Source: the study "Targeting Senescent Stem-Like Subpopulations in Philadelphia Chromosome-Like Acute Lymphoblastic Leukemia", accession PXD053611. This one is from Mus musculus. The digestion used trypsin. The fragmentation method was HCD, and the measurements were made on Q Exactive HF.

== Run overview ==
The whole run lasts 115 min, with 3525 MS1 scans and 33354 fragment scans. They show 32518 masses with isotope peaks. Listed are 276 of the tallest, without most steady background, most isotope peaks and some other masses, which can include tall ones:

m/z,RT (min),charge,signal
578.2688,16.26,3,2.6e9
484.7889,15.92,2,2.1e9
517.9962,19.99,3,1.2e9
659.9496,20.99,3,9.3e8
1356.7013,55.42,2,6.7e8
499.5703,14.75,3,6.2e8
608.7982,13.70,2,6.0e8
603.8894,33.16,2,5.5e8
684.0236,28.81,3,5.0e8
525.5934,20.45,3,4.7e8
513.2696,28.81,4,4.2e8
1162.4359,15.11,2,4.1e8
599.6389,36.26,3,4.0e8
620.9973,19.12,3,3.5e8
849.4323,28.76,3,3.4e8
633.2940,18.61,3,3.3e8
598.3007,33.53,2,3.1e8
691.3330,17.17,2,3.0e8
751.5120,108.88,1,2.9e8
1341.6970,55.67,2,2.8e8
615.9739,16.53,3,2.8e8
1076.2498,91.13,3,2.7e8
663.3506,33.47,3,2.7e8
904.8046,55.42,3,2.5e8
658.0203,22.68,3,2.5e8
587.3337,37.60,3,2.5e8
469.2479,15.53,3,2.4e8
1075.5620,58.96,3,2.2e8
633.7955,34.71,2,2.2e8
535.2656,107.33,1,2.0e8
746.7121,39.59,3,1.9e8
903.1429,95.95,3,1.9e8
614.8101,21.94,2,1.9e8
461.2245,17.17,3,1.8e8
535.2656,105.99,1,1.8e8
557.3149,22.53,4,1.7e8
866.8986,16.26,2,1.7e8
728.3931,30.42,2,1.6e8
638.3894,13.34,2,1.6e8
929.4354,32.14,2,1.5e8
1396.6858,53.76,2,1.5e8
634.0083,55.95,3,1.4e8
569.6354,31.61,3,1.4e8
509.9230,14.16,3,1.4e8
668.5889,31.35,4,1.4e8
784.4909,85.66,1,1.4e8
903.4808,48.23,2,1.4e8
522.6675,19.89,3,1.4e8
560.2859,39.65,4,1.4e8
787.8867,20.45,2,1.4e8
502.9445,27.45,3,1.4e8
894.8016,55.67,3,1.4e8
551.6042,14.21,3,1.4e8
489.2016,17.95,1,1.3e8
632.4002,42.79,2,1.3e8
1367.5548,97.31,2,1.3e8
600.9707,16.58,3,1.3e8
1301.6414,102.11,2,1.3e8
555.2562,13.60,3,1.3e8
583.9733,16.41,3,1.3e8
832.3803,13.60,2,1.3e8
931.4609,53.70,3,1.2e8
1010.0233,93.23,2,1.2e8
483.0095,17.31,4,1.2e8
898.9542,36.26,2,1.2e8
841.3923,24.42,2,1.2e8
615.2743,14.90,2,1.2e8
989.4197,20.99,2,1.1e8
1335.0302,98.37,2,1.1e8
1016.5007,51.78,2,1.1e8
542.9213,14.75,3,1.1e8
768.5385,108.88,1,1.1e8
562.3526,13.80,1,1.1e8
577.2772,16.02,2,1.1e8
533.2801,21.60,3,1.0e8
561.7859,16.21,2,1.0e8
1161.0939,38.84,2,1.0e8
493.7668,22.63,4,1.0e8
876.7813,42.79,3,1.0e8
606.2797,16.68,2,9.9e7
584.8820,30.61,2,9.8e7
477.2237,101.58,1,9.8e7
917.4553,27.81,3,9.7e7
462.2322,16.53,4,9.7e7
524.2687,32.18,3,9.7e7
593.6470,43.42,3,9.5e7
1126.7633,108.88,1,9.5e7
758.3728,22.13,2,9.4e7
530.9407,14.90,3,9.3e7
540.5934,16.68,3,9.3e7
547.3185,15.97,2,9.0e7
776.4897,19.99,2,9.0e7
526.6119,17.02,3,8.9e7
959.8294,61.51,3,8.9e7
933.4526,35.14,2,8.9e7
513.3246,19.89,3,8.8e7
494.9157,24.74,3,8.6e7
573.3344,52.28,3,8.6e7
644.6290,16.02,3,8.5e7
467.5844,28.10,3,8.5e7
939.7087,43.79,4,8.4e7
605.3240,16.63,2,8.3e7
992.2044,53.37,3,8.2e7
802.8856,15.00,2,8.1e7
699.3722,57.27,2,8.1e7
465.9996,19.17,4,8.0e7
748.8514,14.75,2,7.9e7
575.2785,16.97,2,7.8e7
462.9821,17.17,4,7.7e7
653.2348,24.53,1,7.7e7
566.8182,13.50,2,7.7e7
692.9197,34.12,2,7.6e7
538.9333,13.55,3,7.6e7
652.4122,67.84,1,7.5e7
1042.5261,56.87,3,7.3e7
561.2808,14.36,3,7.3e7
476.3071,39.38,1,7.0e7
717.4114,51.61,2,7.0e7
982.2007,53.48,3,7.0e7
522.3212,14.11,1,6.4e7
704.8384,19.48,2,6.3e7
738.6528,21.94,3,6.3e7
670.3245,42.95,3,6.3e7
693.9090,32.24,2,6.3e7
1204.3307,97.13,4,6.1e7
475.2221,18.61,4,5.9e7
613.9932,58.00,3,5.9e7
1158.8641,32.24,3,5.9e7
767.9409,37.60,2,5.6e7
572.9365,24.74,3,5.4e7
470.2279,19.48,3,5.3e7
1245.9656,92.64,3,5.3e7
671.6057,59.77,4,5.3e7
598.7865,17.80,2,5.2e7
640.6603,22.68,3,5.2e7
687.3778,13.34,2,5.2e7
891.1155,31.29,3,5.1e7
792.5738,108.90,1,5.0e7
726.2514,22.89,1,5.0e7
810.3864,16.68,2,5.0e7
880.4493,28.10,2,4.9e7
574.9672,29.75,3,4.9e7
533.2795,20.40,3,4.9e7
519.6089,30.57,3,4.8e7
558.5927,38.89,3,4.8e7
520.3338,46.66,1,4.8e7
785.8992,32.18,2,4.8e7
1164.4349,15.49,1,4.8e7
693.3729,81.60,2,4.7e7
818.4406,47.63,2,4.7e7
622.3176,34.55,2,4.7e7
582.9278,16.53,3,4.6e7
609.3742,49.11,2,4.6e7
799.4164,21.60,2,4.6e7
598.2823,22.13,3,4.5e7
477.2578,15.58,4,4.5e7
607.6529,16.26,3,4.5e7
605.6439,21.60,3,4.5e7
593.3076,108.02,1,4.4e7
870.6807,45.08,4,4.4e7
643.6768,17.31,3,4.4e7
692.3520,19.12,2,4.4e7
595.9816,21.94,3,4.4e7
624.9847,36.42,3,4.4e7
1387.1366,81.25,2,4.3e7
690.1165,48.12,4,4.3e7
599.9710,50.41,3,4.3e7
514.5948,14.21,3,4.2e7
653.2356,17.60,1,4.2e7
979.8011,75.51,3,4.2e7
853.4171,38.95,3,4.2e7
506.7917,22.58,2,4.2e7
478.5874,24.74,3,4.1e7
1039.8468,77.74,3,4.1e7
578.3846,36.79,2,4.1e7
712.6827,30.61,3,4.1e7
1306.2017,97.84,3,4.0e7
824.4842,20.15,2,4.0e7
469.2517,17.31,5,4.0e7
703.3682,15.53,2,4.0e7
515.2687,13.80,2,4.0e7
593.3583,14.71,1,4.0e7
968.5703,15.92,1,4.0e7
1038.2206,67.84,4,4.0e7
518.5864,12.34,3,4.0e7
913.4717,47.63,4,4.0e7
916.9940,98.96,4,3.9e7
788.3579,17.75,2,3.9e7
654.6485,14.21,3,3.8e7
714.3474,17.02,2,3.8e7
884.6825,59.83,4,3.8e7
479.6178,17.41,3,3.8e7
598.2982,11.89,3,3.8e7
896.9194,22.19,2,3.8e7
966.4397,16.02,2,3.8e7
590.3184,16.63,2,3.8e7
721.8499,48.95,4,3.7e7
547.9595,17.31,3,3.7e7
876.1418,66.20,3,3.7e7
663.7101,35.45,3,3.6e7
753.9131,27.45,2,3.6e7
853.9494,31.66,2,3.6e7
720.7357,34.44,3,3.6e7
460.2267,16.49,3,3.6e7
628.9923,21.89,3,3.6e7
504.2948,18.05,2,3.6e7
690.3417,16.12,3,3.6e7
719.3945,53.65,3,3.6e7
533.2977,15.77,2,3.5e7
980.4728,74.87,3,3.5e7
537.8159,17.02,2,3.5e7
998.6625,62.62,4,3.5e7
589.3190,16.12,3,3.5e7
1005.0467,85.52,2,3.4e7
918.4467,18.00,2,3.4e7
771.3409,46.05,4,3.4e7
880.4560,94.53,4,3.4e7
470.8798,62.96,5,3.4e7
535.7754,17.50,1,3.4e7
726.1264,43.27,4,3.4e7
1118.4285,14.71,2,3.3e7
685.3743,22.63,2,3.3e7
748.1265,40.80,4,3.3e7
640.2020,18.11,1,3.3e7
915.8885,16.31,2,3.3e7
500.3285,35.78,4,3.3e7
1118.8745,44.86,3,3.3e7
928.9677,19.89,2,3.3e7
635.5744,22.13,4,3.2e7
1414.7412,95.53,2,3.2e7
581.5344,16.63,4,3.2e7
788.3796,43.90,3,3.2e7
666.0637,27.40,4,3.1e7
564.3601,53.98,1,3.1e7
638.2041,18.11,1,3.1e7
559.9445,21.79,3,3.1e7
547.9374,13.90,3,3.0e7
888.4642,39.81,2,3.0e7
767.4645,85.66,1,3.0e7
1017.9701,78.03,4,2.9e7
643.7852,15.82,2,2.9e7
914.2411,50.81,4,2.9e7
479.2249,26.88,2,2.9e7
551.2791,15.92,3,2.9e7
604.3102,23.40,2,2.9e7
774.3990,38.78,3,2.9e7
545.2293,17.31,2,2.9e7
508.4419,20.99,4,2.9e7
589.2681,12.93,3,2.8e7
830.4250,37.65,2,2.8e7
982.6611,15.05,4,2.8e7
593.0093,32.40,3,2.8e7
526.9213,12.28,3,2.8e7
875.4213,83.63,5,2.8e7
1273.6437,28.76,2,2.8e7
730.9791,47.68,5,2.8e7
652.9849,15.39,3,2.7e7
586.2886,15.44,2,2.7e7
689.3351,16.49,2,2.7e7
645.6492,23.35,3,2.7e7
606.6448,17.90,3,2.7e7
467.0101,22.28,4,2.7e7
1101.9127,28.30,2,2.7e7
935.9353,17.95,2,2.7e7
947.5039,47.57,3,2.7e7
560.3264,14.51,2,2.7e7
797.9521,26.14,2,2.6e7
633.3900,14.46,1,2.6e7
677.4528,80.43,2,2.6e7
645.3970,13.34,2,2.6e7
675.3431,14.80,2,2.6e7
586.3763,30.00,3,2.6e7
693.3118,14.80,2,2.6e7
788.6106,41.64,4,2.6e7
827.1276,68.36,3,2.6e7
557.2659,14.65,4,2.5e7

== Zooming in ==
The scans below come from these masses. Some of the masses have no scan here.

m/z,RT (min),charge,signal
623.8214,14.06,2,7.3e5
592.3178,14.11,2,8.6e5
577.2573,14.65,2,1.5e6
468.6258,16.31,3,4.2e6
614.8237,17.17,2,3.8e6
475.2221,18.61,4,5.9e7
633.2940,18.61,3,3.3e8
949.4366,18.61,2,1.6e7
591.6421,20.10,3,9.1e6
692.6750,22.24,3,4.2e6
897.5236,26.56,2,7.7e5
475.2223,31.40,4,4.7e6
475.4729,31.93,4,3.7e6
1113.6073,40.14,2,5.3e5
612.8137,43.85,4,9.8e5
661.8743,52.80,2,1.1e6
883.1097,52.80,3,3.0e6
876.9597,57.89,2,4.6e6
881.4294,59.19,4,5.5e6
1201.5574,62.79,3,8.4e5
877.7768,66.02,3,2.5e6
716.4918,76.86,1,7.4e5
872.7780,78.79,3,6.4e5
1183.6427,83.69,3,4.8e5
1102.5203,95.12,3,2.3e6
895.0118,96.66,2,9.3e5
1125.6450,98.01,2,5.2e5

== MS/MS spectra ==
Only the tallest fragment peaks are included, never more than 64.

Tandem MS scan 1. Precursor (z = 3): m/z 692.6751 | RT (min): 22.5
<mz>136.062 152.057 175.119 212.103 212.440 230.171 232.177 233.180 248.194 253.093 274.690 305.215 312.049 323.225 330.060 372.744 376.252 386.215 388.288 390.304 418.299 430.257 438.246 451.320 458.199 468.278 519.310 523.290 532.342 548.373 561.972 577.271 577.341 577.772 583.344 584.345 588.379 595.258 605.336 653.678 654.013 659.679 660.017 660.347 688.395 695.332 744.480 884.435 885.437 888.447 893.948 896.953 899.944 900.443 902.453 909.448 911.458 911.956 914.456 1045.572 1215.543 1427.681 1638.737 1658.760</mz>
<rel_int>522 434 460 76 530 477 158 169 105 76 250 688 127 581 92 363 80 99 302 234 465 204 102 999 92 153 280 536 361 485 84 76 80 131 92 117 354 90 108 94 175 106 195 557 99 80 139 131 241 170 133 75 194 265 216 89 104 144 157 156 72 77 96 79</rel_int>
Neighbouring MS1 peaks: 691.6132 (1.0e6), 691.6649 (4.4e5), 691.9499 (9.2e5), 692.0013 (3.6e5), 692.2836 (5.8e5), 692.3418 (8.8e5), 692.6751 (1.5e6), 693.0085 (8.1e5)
Rank 1: (tmtpro)-LNSS(ph)EN(deam)GEDRHK(tmtpro) with an M+1 precursor
P(correct): 85%
Peaks accounted for:
intact tag	305.22
y(3)++	372.74
a(1)	390.30
b(1)	418.30
y(4)++	430.26
y(1)	451.32
internal GEDR	458.20
y(6)++	523.29
b(2)	532.34
y(2)	588.38
precursor-H3PO4+++	659.68
precursor-H3PO4+++ isotope	660.02
b(4)-H3PO4	688.40
b(10)-H3PO4++	695.33
y(3)	744.48
y(6)	1045.57

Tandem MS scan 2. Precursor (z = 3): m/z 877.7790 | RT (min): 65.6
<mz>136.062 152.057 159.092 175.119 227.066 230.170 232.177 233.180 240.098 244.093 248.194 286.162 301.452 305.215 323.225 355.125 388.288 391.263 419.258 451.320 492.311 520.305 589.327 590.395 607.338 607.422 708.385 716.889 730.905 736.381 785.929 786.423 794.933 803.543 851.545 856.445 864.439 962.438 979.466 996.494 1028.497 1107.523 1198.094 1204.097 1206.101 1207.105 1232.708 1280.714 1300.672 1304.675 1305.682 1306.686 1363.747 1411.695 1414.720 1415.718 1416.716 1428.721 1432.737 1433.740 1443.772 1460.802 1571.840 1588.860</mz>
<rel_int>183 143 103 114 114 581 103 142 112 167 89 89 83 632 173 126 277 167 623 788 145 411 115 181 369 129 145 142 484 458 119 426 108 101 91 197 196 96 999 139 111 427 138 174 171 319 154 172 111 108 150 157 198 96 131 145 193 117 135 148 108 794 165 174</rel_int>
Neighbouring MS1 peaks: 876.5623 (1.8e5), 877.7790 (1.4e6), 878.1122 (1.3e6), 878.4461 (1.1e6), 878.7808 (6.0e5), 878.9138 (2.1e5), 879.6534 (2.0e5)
Rank 1: (tmtpro)-NTSEQDQPM(ox)GGWEMIRK(tmtpro)
P(correct): 99%
Peaks accounted for:
immonium W	159.09
intact tag	305.22
a(1)	391.26
b(1)	419.26
y(1)	451.32
a(2)	492.31
b(2)	520.31
b(3)-H2O	589.33
y(2)-NH3	590.40
b(3)	607.34
y(2)	607.42
a(4)	708.39
b(4)	736.38
y(4)	851.55
precursor-CH4SO+++	856.45
b(5)	864.44
b(6)-NH3	962.44
b(6)	979.47
b(7)	1107.52
y(8)	1280.71
y(9)-CH4SO	1363.75
y(10)-CH4SO	1460.80
y(11)-CH4SO	1588.86

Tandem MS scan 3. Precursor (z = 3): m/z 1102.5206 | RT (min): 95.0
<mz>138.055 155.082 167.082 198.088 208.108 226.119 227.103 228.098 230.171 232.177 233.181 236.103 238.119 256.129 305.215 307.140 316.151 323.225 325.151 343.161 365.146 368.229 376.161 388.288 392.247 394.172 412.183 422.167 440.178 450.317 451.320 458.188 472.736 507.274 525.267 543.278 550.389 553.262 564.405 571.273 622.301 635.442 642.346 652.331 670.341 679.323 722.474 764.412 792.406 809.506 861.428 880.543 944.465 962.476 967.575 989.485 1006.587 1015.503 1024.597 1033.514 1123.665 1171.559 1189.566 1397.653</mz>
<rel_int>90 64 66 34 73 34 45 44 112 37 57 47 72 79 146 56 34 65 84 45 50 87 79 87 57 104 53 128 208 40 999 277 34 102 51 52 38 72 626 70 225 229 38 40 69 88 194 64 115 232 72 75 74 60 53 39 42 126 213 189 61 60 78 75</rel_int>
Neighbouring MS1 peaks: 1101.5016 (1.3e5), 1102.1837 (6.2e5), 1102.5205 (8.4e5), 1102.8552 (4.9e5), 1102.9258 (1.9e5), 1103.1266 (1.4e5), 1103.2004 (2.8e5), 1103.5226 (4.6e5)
Rank 1: (tmtpro)-SDDGLS(ph)TASS(ph)PEPGTSDLVGSASSALK(tmtpro) with an M+1 precursor
P(correct): 40%
Not ruled out: (tmtpro)-SDDGLST(ph)ASS(ph)PEPGTSDLVGSASSALK(tmtpro) with an M+1 precursor - 10%; (tmtpro)-SDDGLS(ph)TASSPEPGTS(ph)DLVGSASSALK(tmtpro) with an M+1 precursor - 10%; (tmtpro)-SDDGLS(ph)TAS(ph)SPEPGTSDLVGSASSALK(tmtpro) with an M+1 precursor - 5%
The peaks do not settle the modification site.
Fragments explained for the leading candidate:
internal PG	155.08
internal PE	227.10
internal PGT-H2O	238.12
internal PGT	256.13
intact tag	305.22
internal SDL	316.15
internal PGTS	343.16
b(1)	392.25
y(1)	451.32
internal PGTSD	458.19
b(2)	507.27
y(2)	564.41
internal PGTSDL	571.27
b(3)	622.30
y(3)	635.44
b(4)	679.32
y(4)	722.47
a(5)	764.41
b(5)	792.41
y(5)	809.51
b(6)-H3PO4	861.43
y(6)	880.54
b(7)-H3PO4	962.48
y(7)	967.58
y(8)-H2O	1006.59
y(8)	1024.60
b(8)-H3PO4	1033.51
y(9)	1123.67

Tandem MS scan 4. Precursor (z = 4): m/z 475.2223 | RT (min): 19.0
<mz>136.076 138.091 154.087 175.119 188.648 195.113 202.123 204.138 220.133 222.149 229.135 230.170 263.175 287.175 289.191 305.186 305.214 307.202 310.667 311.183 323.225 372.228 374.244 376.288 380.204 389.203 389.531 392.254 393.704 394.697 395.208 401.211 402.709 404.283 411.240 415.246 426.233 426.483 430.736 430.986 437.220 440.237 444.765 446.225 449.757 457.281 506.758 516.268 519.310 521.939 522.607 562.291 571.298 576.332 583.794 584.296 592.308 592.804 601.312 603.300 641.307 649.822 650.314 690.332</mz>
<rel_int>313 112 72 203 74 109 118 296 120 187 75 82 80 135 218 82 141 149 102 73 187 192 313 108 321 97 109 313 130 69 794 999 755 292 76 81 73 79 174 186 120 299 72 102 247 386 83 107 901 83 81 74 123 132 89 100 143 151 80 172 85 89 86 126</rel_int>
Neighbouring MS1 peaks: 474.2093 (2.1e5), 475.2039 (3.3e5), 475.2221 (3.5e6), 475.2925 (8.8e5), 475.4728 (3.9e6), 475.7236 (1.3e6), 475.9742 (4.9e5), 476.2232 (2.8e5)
Rank 1: (tmtpro)-VDGPRS(ph)PSYGRS(ph)R
P(correct): 90%
Not ruled out: (tmtpro)-VDGPRS(ph)PS(ph)YGRSR - 5%
The peaks do not settle the modification site.
Fragments explained for the leading candidate:
immonium Y	136.08
y(1)	175.12
y(4)-H3PO4++	229.14
intact tag	305.21
y(5)-H3PO4++	310.67
internal GPR	311.18
a(1)	376.29
y(7)-H3PO4++	402.71
b(1)	404.28
b(5)++	415.25
b(6)-H3PO4++	449.76
b(2)	519.31
b(3)	576.33

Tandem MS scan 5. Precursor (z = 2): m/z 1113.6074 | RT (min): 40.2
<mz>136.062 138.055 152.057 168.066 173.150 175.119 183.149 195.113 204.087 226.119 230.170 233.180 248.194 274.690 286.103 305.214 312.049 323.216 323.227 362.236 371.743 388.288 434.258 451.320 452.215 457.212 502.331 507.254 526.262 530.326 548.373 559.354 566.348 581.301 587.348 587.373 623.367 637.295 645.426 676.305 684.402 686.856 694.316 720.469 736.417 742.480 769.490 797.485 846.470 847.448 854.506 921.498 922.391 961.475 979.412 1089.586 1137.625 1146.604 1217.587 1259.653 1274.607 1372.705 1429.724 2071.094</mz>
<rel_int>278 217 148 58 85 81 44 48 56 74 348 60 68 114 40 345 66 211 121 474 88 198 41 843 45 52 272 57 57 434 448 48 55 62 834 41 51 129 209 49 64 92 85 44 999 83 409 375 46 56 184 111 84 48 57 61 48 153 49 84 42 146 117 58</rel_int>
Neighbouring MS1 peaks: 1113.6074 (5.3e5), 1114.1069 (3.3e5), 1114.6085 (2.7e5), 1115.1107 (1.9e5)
Rank 1: (tmtpro)-GPAGPIGP(ox)P(ox)GPAGQP(ox)GDK(tmtpro)
P(correct): 90%
Peaks accounted for:
internal PAG	226.12
internal P(ox)GD	286.10
intact tag	305.21
b(1)	362.24
y(1)	451.32
internal P(ox)P(ox)GPA	452.22
a(3)	502.33
b(3)	530.33
a(4)	559.35
y(2)	566.35
b(4)	587.35
y(3)	623.37
b(5)	684.40
y(11)++	686.86
y(4)	736.42
a(6)	769.49
b(6)	797.49
y(5)-H2O	846.47
y(5)-NH3	847.45
b(7)	854.51
y(6)	921.50
y(8)	1089.59
b(10)	1137.63
y(9)	1146.60
y(10)	1259.65
y(11)	1372.71
y(12)	1429.72

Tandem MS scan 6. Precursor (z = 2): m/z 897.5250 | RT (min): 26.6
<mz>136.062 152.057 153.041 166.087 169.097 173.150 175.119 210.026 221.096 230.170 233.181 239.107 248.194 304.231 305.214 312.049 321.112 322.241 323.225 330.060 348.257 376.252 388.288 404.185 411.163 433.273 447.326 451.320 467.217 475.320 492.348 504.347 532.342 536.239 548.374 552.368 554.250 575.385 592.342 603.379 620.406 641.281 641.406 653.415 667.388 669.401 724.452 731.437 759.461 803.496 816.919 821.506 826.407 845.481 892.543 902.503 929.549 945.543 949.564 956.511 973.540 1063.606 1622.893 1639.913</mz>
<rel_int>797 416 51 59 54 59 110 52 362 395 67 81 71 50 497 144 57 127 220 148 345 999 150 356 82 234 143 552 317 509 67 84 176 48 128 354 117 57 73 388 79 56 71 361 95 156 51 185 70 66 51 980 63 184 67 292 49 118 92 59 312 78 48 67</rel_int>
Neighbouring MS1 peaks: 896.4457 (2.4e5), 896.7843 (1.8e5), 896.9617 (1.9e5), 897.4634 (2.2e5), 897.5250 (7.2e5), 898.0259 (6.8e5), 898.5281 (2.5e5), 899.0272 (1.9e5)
Rank 1: (tmtpro)-AVQQNGAPATTK(tmtpro)
P(correct): 99%
Peaks accounted for:
internal AP	169.10
intact tag	305.21
a(1)	348.26
b(1)	376.25
a(2)	447.33
y(1)	451.32
b(2)	475.32
y(2)	552.37
a(3)	575.39
b(3)	603.38
y(3)	653.42
y(4)	724.45
b(4)	731.44
y(5)-H2O	803.50
y(5)	821.51
b(5)	845.48
y(6)	892.54
b(6)	902.50
a(7)	945.54
y(7)	949.56
b(7)-NH3	956.51
b(7)	973.54
y(8)	1063.61

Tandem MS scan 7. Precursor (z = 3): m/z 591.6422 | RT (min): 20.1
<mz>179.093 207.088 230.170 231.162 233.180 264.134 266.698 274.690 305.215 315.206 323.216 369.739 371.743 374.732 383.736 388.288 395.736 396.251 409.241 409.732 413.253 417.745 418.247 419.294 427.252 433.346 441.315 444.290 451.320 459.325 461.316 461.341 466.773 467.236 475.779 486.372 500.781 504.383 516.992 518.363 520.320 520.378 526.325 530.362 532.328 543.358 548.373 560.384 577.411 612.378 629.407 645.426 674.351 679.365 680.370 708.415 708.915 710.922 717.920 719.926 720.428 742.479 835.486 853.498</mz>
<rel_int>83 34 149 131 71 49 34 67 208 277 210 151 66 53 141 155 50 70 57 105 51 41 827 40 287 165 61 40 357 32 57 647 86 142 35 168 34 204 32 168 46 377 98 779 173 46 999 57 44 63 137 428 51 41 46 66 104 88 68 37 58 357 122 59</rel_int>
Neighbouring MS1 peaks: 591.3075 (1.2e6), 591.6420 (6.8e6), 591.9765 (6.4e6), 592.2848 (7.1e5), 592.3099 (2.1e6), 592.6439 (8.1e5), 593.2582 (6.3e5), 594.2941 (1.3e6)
Rank 1: (tmtpro)-RVS(ph)HS(ph)PPPK(tmtpro)
P(correct): 99%
Peaks accounted for:
b(1)++	231.16
y(2)++	274.69
intact tag	305.22
b(3)-H3PO4++	315.21
y(3)++	323.22
y(4)++	371.74
b(4)-H3PO4++	383.74
y(1)	451.32
b(1)	461.32
b(5)-H3PO4++	467.24
y(2)-H2O	530.36
b(2)-NH3	543.36
y(2)	548.37
b(2)	560.38
b(3)-H3PO4	629.41
y(3)	645.43
y(4)	742.48

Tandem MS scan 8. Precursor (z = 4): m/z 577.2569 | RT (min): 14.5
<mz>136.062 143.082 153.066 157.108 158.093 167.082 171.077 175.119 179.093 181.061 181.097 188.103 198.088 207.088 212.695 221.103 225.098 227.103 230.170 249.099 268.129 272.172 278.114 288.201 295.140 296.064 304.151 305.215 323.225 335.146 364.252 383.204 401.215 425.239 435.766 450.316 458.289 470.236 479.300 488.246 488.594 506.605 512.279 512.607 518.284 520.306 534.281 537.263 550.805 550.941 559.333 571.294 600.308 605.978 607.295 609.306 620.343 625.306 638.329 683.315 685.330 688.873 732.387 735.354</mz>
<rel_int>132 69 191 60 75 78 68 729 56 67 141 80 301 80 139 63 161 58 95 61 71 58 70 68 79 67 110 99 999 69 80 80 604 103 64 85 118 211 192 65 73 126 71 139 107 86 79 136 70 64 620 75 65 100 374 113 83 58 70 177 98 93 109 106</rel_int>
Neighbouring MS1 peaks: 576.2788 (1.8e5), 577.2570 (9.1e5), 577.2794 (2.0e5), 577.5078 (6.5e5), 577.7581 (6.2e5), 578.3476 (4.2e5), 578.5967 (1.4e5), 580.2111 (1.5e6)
Rank 1: (tmtpro)-NTPSQHSHS(ph)IQHS(ph)PER
P(correct): 50%
Not ruled out: (tmtpro)-NTPSQHS(ph)HSIQHS(ph)PER - 30%; (tmtpro)-NTPS(ph)QHSHSIQHS(ph)PER - 10%
The peaks do not settle the modification site.
Fragments explained for the leading candidate:
y(1)-H2O	157.11
y(1)-NH3	158.09
y(1)	175.12
y(5)-H3PO4++	304.15
intact tag	305.22
y(3)-H2O	383.20
y(3)	401.22
y(4)-H3PO4	470.24
b(2)	520.31
y(5)-H3PO4	607.30
y(6)-H3PO4	735.35

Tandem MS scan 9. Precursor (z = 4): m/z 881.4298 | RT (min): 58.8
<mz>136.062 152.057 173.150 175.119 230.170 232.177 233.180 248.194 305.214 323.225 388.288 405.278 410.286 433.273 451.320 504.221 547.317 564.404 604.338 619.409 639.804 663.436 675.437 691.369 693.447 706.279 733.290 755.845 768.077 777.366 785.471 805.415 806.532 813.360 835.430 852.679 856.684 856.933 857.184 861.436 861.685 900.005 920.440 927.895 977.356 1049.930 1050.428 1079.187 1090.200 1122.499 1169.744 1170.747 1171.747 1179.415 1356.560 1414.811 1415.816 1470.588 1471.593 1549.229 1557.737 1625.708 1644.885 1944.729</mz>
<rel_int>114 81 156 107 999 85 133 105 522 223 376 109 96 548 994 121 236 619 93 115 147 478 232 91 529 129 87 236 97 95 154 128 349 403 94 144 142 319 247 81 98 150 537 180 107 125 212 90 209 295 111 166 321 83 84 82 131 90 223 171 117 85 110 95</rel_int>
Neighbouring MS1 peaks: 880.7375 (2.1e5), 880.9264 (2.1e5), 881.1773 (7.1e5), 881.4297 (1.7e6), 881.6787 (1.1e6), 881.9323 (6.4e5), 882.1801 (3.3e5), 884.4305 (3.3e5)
Rank 1: (tmtpro)-QNGSNDSDRYS(ph)DNDEDSK(tmtpro)IELK(tmtpro) with an M+1 precursor
P(correct): 99%
Peaks accounted for:
intact tag	305.21
a(1)	405.28
b(1)	433.27
y(1)	451.32
b(2)	547.32
y(2)	564.40
b(3)	604.34
b(9)++	639.80
y(6)++	663.44
y(3)-H2O	675.44
b(4)	691.37
y(3)	693.45
b(11)-H3PO4++	755.85
y(8)++	785.47
b(5)	805.42
y(4)	806.53
b(12)-H3PO4++	813.36
precursor-H3PO4++++	856.68
precursor-H3PO4++++ isotope	856.93
precursor-H3PO4++++ 2nd isotope	857.18
y(10)++	900.01
b(6)	920.44
b(14)-H3PO4++	927.90
b(16)-H3PO4++	1049.93
b(16)-H3PO4++ isotope	1050.43
b(8)	1122.50
b(12)-H3PO4	1625.71

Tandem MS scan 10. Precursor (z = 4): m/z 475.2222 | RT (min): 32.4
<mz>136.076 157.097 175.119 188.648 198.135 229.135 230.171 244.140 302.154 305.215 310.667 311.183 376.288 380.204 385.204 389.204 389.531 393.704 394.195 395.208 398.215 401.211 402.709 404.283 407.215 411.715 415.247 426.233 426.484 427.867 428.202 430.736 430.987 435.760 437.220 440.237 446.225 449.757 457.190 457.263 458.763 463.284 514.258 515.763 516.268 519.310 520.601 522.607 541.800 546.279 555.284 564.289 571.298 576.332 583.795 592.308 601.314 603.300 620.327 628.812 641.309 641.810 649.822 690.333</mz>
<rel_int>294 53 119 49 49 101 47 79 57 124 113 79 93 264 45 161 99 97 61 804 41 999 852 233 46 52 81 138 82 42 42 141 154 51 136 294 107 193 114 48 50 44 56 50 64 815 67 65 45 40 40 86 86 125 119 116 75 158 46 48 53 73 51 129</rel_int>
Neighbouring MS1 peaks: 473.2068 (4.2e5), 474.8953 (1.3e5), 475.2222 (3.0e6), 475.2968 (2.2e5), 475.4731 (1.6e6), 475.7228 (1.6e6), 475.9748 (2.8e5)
Same precursor as scan 4, but 13 min later. Recurring here: that scan's b(1), b(2), b(3), b(5)++ and y(1).
Rank 1: (tmtpro)-VDGPRS(ph)PSYGRS(ph)R
P(correct): 95%
Peaks accounted for:
immonium Y	136.08
y(1)	175.12
y(4)-H3PO4++	229.14
y(2)-H3PO4	244.14
intact tag	305.22
y(5)-H3PO4++	310.67
internal GPR	311.18
a(1)	376.29
y(7)-H3PO4++	402.71
b(1)	404.28
b(5)++	415.25
b(6)-H3PO4++	449.76
y(4)-H3PO4	457.26
b(2)	519.31
b(8)-H3PO4++	541.80
b(3)	576.33
y(5)-H3PO4	620.33

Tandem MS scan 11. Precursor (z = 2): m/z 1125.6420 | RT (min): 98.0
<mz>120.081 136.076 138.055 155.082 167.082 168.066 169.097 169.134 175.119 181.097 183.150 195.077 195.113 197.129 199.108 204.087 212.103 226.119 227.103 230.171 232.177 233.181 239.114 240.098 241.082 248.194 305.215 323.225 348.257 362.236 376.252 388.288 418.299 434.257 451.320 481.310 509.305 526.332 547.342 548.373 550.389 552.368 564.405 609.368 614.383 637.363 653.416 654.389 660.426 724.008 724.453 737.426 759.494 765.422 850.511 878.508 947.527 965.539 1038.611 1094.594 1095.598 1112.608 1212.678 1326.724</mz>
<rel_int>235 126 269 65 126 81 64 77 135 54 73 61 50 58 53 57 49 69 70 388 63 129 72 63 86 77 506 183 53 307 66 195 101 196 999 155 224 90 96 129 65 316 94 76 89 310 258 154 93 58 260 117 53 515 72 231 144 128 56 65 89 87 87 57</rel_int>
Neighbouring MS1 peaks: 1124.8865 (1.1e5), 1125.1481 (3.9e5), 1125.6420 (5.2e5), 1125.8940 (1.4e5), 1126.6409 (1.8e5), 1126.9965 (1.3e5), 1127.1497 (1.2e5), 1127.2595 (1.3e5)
Rank 1: (tmtpro)-GFQQISFVNSIATTK(tmtpro) with an M+1 precursor
P(correct): 85%
Peaks accounted for:
immonium F	120.08
intact tag	305.22
b(1)	362.24
y(1)	451.32
a(2)	481.31
b(2)	509.31
y(2)	552.37
a(3)	609.37
b(3)	637.36
y(3)	653.42
y(4)	724.45
a(4)	737.43
b(4)	765.42
a(5)	850.51
b(5)	878.51
b(6)-H2O	947.53
b(6)	965.54
y(7)	1038.61
b(7)-H2O	1094.59
b(7)-H2O isotope	1095.60
b(7)	1112.61

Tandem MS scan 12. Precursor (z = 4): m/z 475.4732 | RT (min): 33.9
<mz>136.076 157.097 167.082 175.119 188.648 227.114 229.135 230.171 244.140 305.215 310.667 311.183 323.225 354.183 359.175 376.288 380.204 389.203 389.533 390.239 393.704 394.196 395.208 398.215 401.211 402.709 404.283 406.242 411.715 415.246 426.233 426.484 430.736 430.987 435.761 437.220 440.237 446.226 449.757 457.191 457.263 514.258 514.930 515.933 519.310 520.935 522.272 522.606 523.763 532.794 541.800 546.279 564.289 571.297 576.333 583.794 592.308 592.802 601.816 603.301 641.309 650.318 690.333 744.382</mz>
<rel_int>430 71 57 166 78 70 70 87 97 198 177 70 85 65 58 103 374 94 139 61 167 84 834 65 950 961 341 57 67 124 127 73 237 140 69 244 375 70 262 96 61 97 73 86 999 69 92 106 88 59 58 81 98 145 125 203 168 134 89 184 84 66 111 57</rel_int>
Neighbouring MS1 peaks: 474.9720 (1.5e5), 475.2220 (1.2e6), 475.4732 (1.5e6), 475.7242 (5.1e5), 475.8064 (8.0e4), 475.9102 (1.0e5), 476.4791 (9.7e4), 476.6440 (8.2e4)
Rank 1: (tmtpro)-VDGPRS(ph)PSYGRS(ph)R with an M+1 precursor
P(correct): 65%
Peaks accounted for:
immonium Y	136.08
y(1)	175.12
y(4)-H3PO4++	229.14
y(2)-H3PO4	244.14
intact tag	305.22
y(5)-H3PO4++	310.67
internal GPR	311.18
y(6)-H3PO4++	354.18
a(1)	376.29
y(7)-H3PO4++	402.71
b(1)	404.28
b(5)-H2O++	406.24
b(5)++	415.25
b(6)-H3PO4++	449.76
y(4)-H3PO4	457.26
b(2)	519.31
b(8)-H3PO4++	541.80
b(3)	576.33

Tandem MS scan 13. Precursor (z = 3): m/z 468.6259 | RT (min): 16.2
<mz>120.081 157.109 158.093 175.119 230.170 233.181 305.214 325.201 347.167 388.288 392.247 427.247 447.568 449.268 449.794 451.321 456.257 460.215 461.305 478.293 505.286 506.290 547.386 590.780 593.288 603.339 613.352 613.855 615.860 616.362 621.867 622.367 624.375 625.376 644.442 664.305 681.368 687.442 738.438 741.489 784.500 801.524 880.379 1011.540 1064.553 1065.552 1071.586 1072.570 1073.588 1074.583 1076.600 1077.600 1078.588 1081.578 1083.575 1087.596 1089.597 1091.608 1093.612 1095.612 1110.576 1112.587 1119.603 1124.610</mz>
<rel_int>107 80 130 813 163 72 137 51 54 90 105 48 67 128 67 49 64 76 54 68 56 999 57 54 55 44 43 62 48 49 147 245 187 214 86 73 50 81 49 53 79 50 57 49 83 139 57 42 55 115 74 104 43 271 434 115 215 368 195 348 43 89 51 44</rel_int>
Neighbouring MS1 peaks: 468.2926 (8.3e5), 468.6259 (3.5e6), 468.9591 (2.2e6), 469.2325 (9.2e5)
Rank 1: (tmtpro)-SGGPPPK(tmtpro)R
P(correct): 99%
Peaks accounted for:
y(1)-H2O	157.11
y(1)-NH3	158.09
y(1)	175.12
intact tag	305.21
b(1)	392.25
b(2)	449.27
y(5)++	449.79
a(3)	478.29
b(3)	506.29
b(4)	603.34
y(3)-NH3	687.44
y(4)-NH3	784.50
y(4)	801.52

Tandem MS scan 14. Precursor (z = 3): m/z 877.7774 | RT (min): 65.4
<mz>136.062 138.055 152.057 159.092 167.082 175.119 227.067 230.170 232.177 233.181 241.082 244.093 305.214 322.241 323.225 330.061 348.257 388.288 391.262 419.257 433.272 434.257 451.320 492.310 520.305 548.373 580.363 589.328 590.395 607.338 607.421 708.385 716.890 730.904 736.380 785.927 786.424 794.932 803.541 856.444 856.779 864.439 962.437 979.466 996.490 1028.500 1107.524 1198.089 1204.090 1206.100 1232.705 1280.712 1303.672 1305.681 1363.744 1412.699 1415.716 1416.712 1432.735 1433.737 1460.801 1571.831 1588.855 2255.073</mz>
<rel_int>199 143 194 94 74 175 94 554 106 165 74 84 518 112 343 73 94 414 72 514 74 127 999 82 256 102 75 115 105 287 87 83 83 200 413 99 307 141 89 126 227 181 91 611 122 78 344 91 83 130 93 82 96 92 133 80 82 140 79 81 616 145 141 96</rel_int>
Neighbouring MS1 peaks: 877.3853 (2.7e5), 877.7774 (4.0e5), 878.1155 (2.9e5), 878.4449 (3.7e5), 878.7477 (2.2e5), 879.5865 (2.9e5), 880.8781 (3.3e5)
Same precursor as scan 2 and at about the same time. Recurring here: that scan's b(3), b(4), b(5), b(6), b(7), y(1), y(2) and y(8).
Rank 1: (tmtpro)-NTSEQDQPM(ox)GGWEMIRK(tmtpro)
P(correct): 95%
Peaks accounted for:
immonium W	159.09
intact tag	305.21
a(1)	391.26
b(1)	419.26
y(1)	451.32
a(2)	492.31
b(2)	520.31
b(3)-H2O	589.33
y(2)-NH3	590.40
b(3)	607.34
y(2)	607.42
a(4)	708.39
b(4)	736.38
precursor-CH4SO+++	856.44
precursor-CH4SO+++ isotope	856.78
b(5)	864.44
b(6)-NH3	962.44
b(6)	979.47
b(7)	1107.52
y(8)	1280.71
y(9)-CH4SO	1363.74
y(10)-CH4SO	1460.80
y(11)-CH4SO	1588.86

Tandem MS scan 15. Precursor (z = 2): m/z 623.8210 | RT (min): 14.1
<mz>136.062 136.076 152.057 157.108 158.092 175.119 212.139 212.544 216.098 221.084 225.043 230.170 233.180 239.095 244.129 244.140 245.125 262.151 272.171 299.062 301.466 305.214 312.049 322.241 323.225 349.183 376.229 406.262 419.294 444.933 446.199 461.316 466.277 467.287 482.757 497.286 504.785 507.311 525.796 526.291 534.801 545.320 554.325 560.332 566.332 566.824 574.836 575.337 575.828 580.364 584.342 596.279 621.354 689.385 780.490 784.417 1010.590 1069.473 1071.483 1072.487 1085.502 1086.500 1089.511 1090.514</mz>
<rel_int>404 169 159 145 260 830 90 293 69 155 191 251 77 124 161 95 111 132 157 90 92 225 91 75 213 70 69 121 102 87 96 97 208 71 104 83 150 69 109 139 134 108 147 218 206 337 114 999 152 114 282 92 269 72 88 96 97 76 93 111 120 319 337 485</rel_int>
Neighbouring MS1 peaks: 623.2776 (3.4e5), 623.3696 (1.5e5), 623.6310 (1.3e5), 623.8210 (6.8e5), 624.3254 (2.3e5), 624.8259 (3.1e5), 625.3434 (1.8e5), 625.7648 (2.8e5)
Rank 1: (tmtpro)-TTNYNSSR
P(correct): 99%
Peaks accounted for:
immonium Y	136.08
y(1)-H2O	157.11
y(1)-NH3	158.09
y(1)	175.12
y(2)-H2O	244.14
y(2)-NH3	245.13
y(2)	262.15
intact tag	305.21
y(3)	349.18
b(1)	406.26
y(4)-NH3	446.20
b(2)	507.31
b(3)	621.35
b(4)	784.42

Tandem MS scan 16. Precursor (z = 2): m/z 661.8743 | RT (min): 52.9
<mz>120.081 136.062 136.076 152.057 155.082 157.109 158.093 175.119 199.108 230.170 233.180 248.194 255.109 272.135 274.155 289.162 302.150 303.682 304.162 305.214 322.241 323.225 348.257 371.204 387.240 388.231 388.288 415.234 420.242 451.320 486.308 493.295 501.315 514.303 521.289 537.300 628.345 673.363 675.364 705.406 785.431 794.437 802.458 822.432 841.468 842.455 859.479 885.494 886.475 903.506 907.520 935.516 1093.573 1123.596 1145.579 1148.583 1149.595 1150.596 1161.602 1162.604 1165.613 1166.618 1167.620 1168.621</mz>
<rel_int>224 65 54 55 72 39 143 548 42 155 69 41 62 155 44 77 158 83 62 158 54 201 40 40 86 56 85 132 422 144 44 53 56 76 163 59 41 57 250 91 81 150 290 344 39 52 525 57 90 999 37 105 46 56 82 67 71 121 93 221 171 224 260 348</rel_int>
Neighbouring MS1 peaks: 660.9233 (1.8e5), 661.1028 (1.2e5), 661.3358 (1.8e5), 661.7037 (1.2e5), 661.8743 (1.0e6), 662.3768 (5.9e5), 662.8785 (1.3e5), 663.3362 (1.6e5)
Rank 1: (tmtpro)-DTPGFIVNR
P(correct): 99%
Peaks accounted for:
immonium F	120.08
internal PG	155.08
y(1)-H2O	157.11
y(1)-NH3	158.09
y(1)	175.12
internal TP	199.11
y(2)-NH3	272.14
y(2)	289.16
internal PGF	302.15
intact tag	305.21
y(3)-NH3	371.20
y(3)	388.23
internal PGFI	415.23
b(1)	420.24
a(2)	493.30
y(4)	501.32
internal PGFIV	514.30
b(2)	521.29
internal PGFIVN	628.35
b(4)	675.36
y(6)	705.41
y(7)-NH3	785.43
a(5)	794.44
y(7)	802.46
b(5)	822.43
y(8)-H2O	885.49
y(8)-NH3	886.48
y(8)	903.51
a(6)	907.52
b(6)	935.52

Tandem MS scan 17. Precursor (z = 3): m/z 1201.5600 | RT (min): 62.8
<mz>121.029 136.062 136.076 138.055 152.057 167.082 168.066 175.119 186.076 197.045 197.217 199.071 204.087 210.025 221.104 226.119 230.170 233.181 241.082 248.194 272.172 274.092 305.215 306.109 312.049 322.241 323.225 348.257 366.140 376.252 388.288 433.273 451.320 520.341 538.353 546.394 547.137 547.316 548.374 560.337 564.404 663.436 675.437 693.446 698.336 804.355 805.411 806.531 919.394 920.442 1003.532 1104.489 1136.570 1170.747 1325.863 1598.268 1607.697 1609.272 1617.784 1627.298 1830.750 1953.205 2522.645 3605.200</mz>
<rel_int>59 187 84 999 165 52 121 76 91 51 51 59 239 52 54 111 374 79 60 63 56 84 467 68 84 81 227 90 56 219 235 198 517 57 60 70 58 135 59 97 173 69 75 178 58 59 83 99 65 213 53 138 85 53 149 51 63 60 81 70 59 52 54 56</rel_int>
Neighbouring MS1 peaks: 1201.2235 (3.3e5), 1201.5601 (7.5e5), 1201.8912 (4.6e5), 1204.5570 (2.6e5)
Rank 1: (tmtpro)-QNGSNDS(ph)DRYS(ph)DNDEDSK(tmtpro)IELK(tmtpro) with an M+1 precursor
P(correct): 50%
Not ruled out: (tmtpro)-QNGSNDS(ph)DRY(ph)SDNDEDSK(tmtpro)IELK(tmtpro) with an M+1 precursor - 30%; (tmtpro)-QNGSNDSDRY(ph)S(ph)DNDEDSK(tmtpro)IELK(tmtpro) with an M+1 precursor - 10%
The peaks do not settle the modification site.
Fragments explained for the leading candidate:
immonium Y	136.08
intact tag	305.22
b(1)	433.27
y(1)	451.32
y(2)-H2O	546.39
b(2)	547.32
y(2)	564.40
y(6)++	663.44
y(3)-H2O	675.44
y(3)	693.45
b(5)	805.41
y(4)	806.53
b(6)	920.44
b(8)-H3PO4	1104.49
y(6)	1325.86

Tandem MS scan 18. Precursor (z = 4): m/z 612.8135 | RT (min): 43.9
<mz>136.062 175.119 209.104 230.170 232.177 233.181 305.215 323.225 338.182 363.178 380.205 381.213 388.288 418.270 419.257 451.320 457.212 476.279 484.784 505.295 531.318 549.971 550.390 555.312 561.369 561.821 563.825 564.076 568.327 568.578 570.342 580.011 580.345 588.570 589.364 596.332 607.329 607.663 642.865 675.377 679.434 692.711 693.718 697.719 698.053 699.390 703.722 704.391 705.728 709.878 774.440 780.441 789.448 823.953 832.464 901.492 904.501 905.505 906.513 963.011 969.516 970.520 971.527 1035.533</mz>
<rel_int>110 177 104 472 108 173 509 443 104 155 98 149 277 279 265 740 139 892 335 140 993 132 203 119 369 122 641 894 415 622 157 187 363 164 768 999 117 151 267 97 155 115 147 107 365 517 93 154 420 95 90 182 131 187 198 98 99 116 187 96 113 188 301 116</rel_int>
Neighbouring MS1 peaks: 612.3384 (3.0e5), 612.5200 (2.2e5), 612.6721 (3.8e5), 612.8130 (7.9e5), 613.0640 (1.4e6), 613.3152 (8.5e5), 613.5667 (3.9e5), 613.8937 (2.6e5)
Rank 1: (tmtpro)-NGLPGS(ph)RPGS(ph)PEREVK(tmtpro)
P(correct): 99%
Peaks accounted for:
intact tag	305.22
y(4)++	418.27
b(1)	419.26
y(1)	451.32
b(2)	476.28
b(7)-H3PO4++	484.78
y(6)++	531.32
y(2)	550.39
a(3)	561.37
b(9)-H3PO4++	561.82
b(3)	589.36
y(9)-H3PO4++	642.87
y(3)	679.43

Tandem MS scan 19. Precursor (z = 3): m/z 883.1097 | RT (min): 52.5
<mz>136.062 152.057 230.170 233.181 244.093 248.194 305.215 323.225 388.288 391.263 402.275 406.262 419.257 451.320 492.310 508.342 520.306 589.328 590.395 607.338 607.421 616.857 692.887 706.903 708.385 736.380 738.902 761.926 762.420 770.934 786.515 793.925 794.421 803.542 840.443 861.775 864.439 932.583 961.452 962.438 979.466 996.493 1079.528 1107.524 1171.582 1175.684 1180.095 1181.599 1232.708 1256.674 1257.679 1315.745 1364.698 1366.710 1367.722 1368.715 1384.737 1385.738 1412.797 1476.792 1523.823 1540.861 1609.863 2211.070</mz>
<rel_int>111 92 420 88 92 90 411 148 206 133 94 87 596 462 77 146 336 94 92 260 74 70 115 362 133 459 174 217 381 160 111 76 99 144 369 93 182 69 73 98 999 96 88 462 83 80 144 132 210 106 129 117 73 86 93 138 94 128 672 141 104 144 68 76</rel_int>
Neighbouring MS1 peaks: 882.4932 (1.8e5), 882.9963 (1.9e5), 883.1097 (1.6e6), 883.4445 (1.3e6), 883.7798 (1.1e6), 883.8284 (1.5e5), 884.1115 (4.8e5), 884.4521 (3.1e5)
Against scan 2, this peptide measures about 15.99 Da heavier. Recurring here: that scan's b(2), b(3), b(4), b(5), b(6), b(7), y(1) and y(2).
Rank 1: (tmtpro)-NTSEQDQPM(ox)GGWEM(ox)IRK(tmtpro)
P(correct): 95%
Peaks accounted for:
intact tag	305.22
a(1)	391.26
b(1)	419.26
y(1)	451.32
a(2)	492.31
b(2)	520.31
b(3)-H2O	589.33
y(2)-NH3	590.40
b(3)	607.34
y(2)	607.42
a(4)	708.39
b(4)	736.38
y(4)-CH4SO	803.54
precursor-CH4SO+++	861.78
b(5)	864.44
y(5)-CH4SO	932.58
b(6)-H2O	961.45
b(6)-NH3	962.44
b(6)	979.47
a(7)	1079.53
b(7)	1107.52
y(7)-CH4SO	1175.68
y(8)-CH4SO	1232.71
y(10)-CH4SO	1476.79
y(16)-H2O	2211.07

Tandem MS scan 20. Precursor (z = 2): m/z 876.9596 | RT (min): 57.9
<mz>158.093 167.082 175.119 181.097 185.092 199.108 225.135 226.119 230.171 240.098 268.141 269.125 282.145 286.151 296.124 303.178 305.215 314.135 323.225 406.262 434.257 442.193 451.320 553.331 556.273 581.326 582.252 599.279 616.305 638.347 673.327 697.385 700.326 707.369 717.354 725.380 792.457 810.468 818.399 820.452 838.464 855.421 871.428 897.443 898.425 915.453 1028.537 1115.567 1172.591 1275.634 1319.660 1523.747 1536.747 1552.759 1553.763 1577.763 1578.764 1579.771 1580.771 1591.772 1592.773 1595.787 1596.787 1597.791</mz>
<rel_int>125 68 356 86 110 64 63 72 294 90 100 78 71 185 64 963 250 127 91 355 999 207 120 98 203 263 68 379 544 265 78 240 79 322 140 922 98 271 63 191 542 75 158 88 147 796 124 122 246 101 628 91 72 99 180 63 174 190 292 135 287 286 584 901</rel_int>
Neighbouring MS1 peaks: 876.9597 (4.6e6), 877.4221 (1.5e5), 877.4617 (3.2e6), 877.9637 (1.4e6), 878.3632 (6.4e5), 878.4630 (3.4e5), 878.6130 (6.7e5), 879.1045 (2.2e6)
Rank 1: (tmtpro)-EFGSLPTTPSEQR
P(correct): 99%
Peaks accounted for:
y(1)-NH3	158.09
internal PS-H2O	167.08
y(1)	175.12
internal PT-H2O	181.10
internal PS	185.09
internal PT	199.11
y(2)-NH3	286.15
internal PSE-H2O	296.12
y(2)	303.18
intact tag	305.22
internal PSE	314.14
a(1)	406.26
b(1)	434.26
internal PSEQ	442.19
a(2)	553.33
b(2)	581.33
y(5)-NH3	599.28
y(5)	616.31
b(3)	638.35
a(4)	697.39
y(6)-NH3	700.33
b(4)-H2O	707.37
y(6)	717.35
b(4)	725.38
a(5)	810.47
y(7)	818.40
b(5)-H2O	820.45
b(5)	838.46
y(8)-H2O	897.44
y(8)-NH3	898.43
y(8)	915.45
y(9)	1028.54
y(10)	1115.57
y(11)	1172.59
y(12)	1319.66

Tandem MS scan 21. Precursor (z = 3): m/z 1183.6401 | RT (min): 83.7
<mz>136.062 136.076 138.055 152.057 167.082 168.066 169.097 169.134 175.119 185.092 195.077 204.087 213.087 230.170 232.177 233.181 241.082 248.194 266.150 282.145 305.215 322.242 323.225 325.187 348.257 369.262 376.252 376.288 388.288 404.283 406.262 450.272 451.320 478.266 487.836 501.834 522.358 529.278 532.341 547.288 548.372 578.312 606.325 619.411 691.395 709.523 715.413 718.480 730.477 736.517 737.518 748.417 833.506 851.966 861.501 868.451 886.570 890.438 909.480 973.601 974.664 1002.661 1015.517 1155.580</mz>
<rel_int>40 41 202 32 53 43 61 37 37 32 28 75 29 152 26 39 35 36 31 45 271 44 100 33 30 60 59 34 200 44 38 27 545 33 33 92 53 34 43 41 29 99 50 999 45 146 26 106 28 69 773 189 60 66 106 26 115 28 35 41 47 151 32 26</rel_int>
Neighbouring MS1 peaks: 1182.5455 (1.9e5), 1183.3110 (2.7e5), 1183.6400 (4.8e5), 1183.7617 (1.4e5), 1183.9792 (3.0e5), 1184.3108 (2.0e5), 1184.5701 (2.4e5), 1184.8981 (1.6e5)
Rank 1: (tmtpro)-K(tmtpro)PPAPPS(ph)PVQSQSPSTN(deam)WSPAVPAK(tmtpro)
P(correct): 20%
Not ruled out: (tmtpro)-K(tmtpro)PPAPPSPVQSQS(ph)PSTNWSPAVPAK(tmtpro) with an M+1 precursor - 20%; (tmtpro)-K(tmtpro)PPAPPS(ph)PVQSQ(deam)SPSTNWSPAVPAK(tmtpro) - 15%; (tmtpro)-K(tmtpro)PPAPPS(ph)PVQSQSPSTNWSPAVPAK(tmtpro) with an M+1 precursor - 10%
Fragments explained for the leading candidate:
internal SP-H2O	167.08
internal PA	169.10
internal SP	185.09
internal PPA	266.15
intact tag	305.22
internal PVQ	325.19
b(1)++	369.26
y(1)	451.32
b(4)++	501.83
y(2)	522.36
y(3)	619.41
a(1)	709.52
y(4)	718.48
b(1)	737.52
y(6)	886.57
y(7)	973.60
a(4)	974.66
b(4)	1002.66

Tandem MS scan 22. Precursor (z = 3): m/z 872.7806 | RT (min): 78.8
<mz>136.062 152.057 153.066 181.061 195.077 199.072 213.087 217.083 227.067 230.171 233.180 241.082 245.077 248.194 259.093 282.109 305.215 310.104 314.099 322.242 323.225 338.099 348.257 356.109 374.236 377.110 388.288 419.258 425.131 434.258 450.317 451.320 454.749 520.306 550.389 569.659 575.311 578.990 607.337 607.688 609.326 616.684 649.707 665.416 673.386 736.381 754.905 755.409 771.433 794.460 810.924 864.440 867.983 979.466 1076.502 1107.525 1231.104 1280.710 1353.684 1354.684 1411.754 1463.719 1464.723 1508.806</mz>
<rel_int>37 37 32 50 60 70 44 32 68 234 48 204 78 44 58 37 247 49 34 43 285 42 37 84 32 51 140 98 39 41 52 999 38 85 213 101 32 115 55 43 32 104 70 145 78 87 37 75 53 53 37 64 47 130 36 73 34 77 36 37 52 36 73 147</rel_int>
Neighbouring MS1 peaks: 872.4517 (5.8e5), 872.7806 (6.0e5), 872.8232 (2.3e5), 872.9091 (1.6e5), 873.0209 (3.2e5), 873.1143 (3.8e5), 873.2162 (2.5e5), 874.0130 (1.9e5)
Rank 1: (tmtpro)-NTSEQDQPMGGWEMIRK(tmtpro) with an M+1 precursor
P(correct): 99%
Peaks accounted for:
intact tag	305.22
b(1)	419.26
y(1)	451.32
b(2)	520.31
b(3)	607.34
b(4)	736.38
y(10)++	754.91
y(10)++ isotope	755.41
b(5)	864.44
b(6)	979.47
b(7)	1107.53
y(8)	1280.71
y(9)	1411.75
y(10)	1508.81

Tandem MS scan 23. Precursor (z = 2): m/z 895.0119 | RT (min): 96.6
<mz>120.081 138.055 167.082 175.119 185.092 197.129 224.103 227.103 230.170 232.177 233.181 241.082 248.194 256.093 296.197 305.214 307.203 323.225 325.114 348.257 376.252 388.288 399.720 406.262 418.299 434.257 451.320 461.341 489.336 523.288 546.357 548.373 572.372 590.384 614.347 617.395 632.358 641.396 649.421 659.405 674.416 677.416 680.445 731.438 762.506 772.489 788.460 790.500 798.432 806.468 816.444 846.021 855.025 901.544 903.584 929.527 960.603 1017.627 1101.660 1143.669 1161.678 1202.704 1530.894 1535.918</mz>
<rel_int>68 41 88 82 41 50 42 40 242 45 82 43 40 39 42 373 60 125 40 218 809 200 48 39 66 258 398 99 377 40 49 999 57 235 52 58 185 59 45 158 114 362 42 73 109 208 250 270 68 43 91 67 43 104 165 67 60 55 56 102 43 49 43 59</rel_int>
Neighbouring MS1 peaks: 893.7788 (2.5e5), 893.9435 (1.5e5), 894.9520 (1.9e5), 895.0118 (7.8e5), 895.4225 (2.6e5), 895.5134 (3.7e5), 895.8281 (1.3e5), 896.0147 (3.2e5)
Rank 1: (tmtpro)-AITSLLGGGS(ph)PK(tmtpro)
P(correct): 99%
Peaks accounted for:
intact tag	305.21
a(1)	348.26
b(1)	376.25
y(1)	451.32
a(2)	461.34
b(2)	489.34
y(2)	548.37
b(3)-H2O	572.37
b(3)	590.38
y(3)-H3PO4	617.40
a(4)	649.42
b(4)-H2O	659.41
y(4)-H3PO4	674.42
b(4)	677.42
y(5)-H3PO4	731.44
a(5)	762.51
b(5)-H2O	772.49
y(6)-H3PO4	788.46
b(5)	790.50
precursor-H3PO4++	846.02
y(7)-H3PO4	901.54
b(6)	903.58
b(7)	960.60
b(8)	1017.63
y(9)-H3PO4	1101.66
b(10)-H3PO4	1143.67
y(10)-H3PO4	1202.70

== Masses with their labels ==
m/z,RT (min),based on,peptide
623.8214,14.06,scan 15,(tmtpro)-TTNYNSSR
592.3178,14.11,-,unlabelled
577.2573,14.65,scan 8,(tmtpro)-NTPSQHSHS(ph)IQHS(ph)PER (site uncertain)
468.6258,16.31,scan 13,(tmtpro)-SGGPPPK(tmtpro)R
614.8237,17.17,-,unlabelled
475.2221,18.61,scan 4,(tmtpro)-VDGPRS(ph)PSYGRS(ph)R (site uncertain)
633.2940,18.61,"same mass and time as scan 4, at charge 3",(tmtpro)-VDGPRS(ph)PSYGRS(ph)R (site uncertain)
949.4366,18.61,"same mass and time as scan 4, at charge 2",(tmtpro)-VDGPRS(ph)PSYGRS(ph)R (site uncertain)
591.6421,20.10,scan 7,(tmtpro)-RVS(ph)HS(ph)PPPK(tmtpro)
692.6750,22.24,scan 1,(tmtpro)-LNSS(ph)EN(deam)GEDRHK(tmtpro) with an M+1 precursor
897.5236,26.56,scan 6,(tmtpro)-AVQQNGAPATTK(tmtpro)
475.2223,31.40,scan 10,(tmtpro)-VDGPRS(ph)PSYGRS(ph)R
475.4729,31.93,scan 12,(tmtpro)-VDGPRS(ph)PSYGRS(ph)R with an M+1 precursor (uncertain)
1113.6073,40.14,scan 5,(tmtpro)-GPAGPIGP(ox)P(ox)GPAGQP(ox)GDK(tmtpro)
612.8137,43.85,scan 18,(tmtpro)-NGLPGS(ph)RPGS(ph)PEREVK(tmtpro)
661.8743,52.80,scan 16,(tmtpro)-DTPGFIVNR
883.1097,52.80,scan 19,(tmtpro)-NTSEQDQPM(ox)GGWEM(ox)IRK(tmtpro)
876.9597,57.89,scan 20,(tmtpro)-EFGSLPTTPSEQR
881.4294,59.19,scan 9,(tmtpro)-QNGSNDSDRYS(ph)DNDEDSK(tmtpro)IELK(tmtpro) with an M+1 precursor
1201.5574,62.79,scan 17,(tmtpro)-QNGSNDS(ph)DRYS(ph)DNDEDSK(tmtpro)IELK(tmtpro) with an M+1 precursor (site uncertain)
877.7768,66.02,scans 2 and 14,(tmtpro)-NTSEQDQPM(ox)GGWEMIRK(tmtpro)
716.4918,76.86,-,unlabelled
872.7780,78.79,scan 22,(tmtpro)-NTSEQDQPMGGWEMIRK(tmtpro) with an M+1 precursor
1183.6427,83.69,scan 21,(tmtpro)-K(tmtpro)PPAPPS(ph)PVQSQSPSTN(deam)WSPAVPAK(tmtpro) (only a guess)
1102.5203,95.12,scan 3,(tmtpro)-SDDGLS(ph)TASS(ph)PEPGTSDLVGSASSALK(tmtpro) with an M+1 precursor (only a guess)
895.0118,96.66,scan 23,(tmtpro)-AITSLLGGGS(ph)PK(tmtpro)
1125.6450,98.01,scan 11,(tmtpro)-GFQQISFVNSIATTK(tmtpro) with an M+1 precursor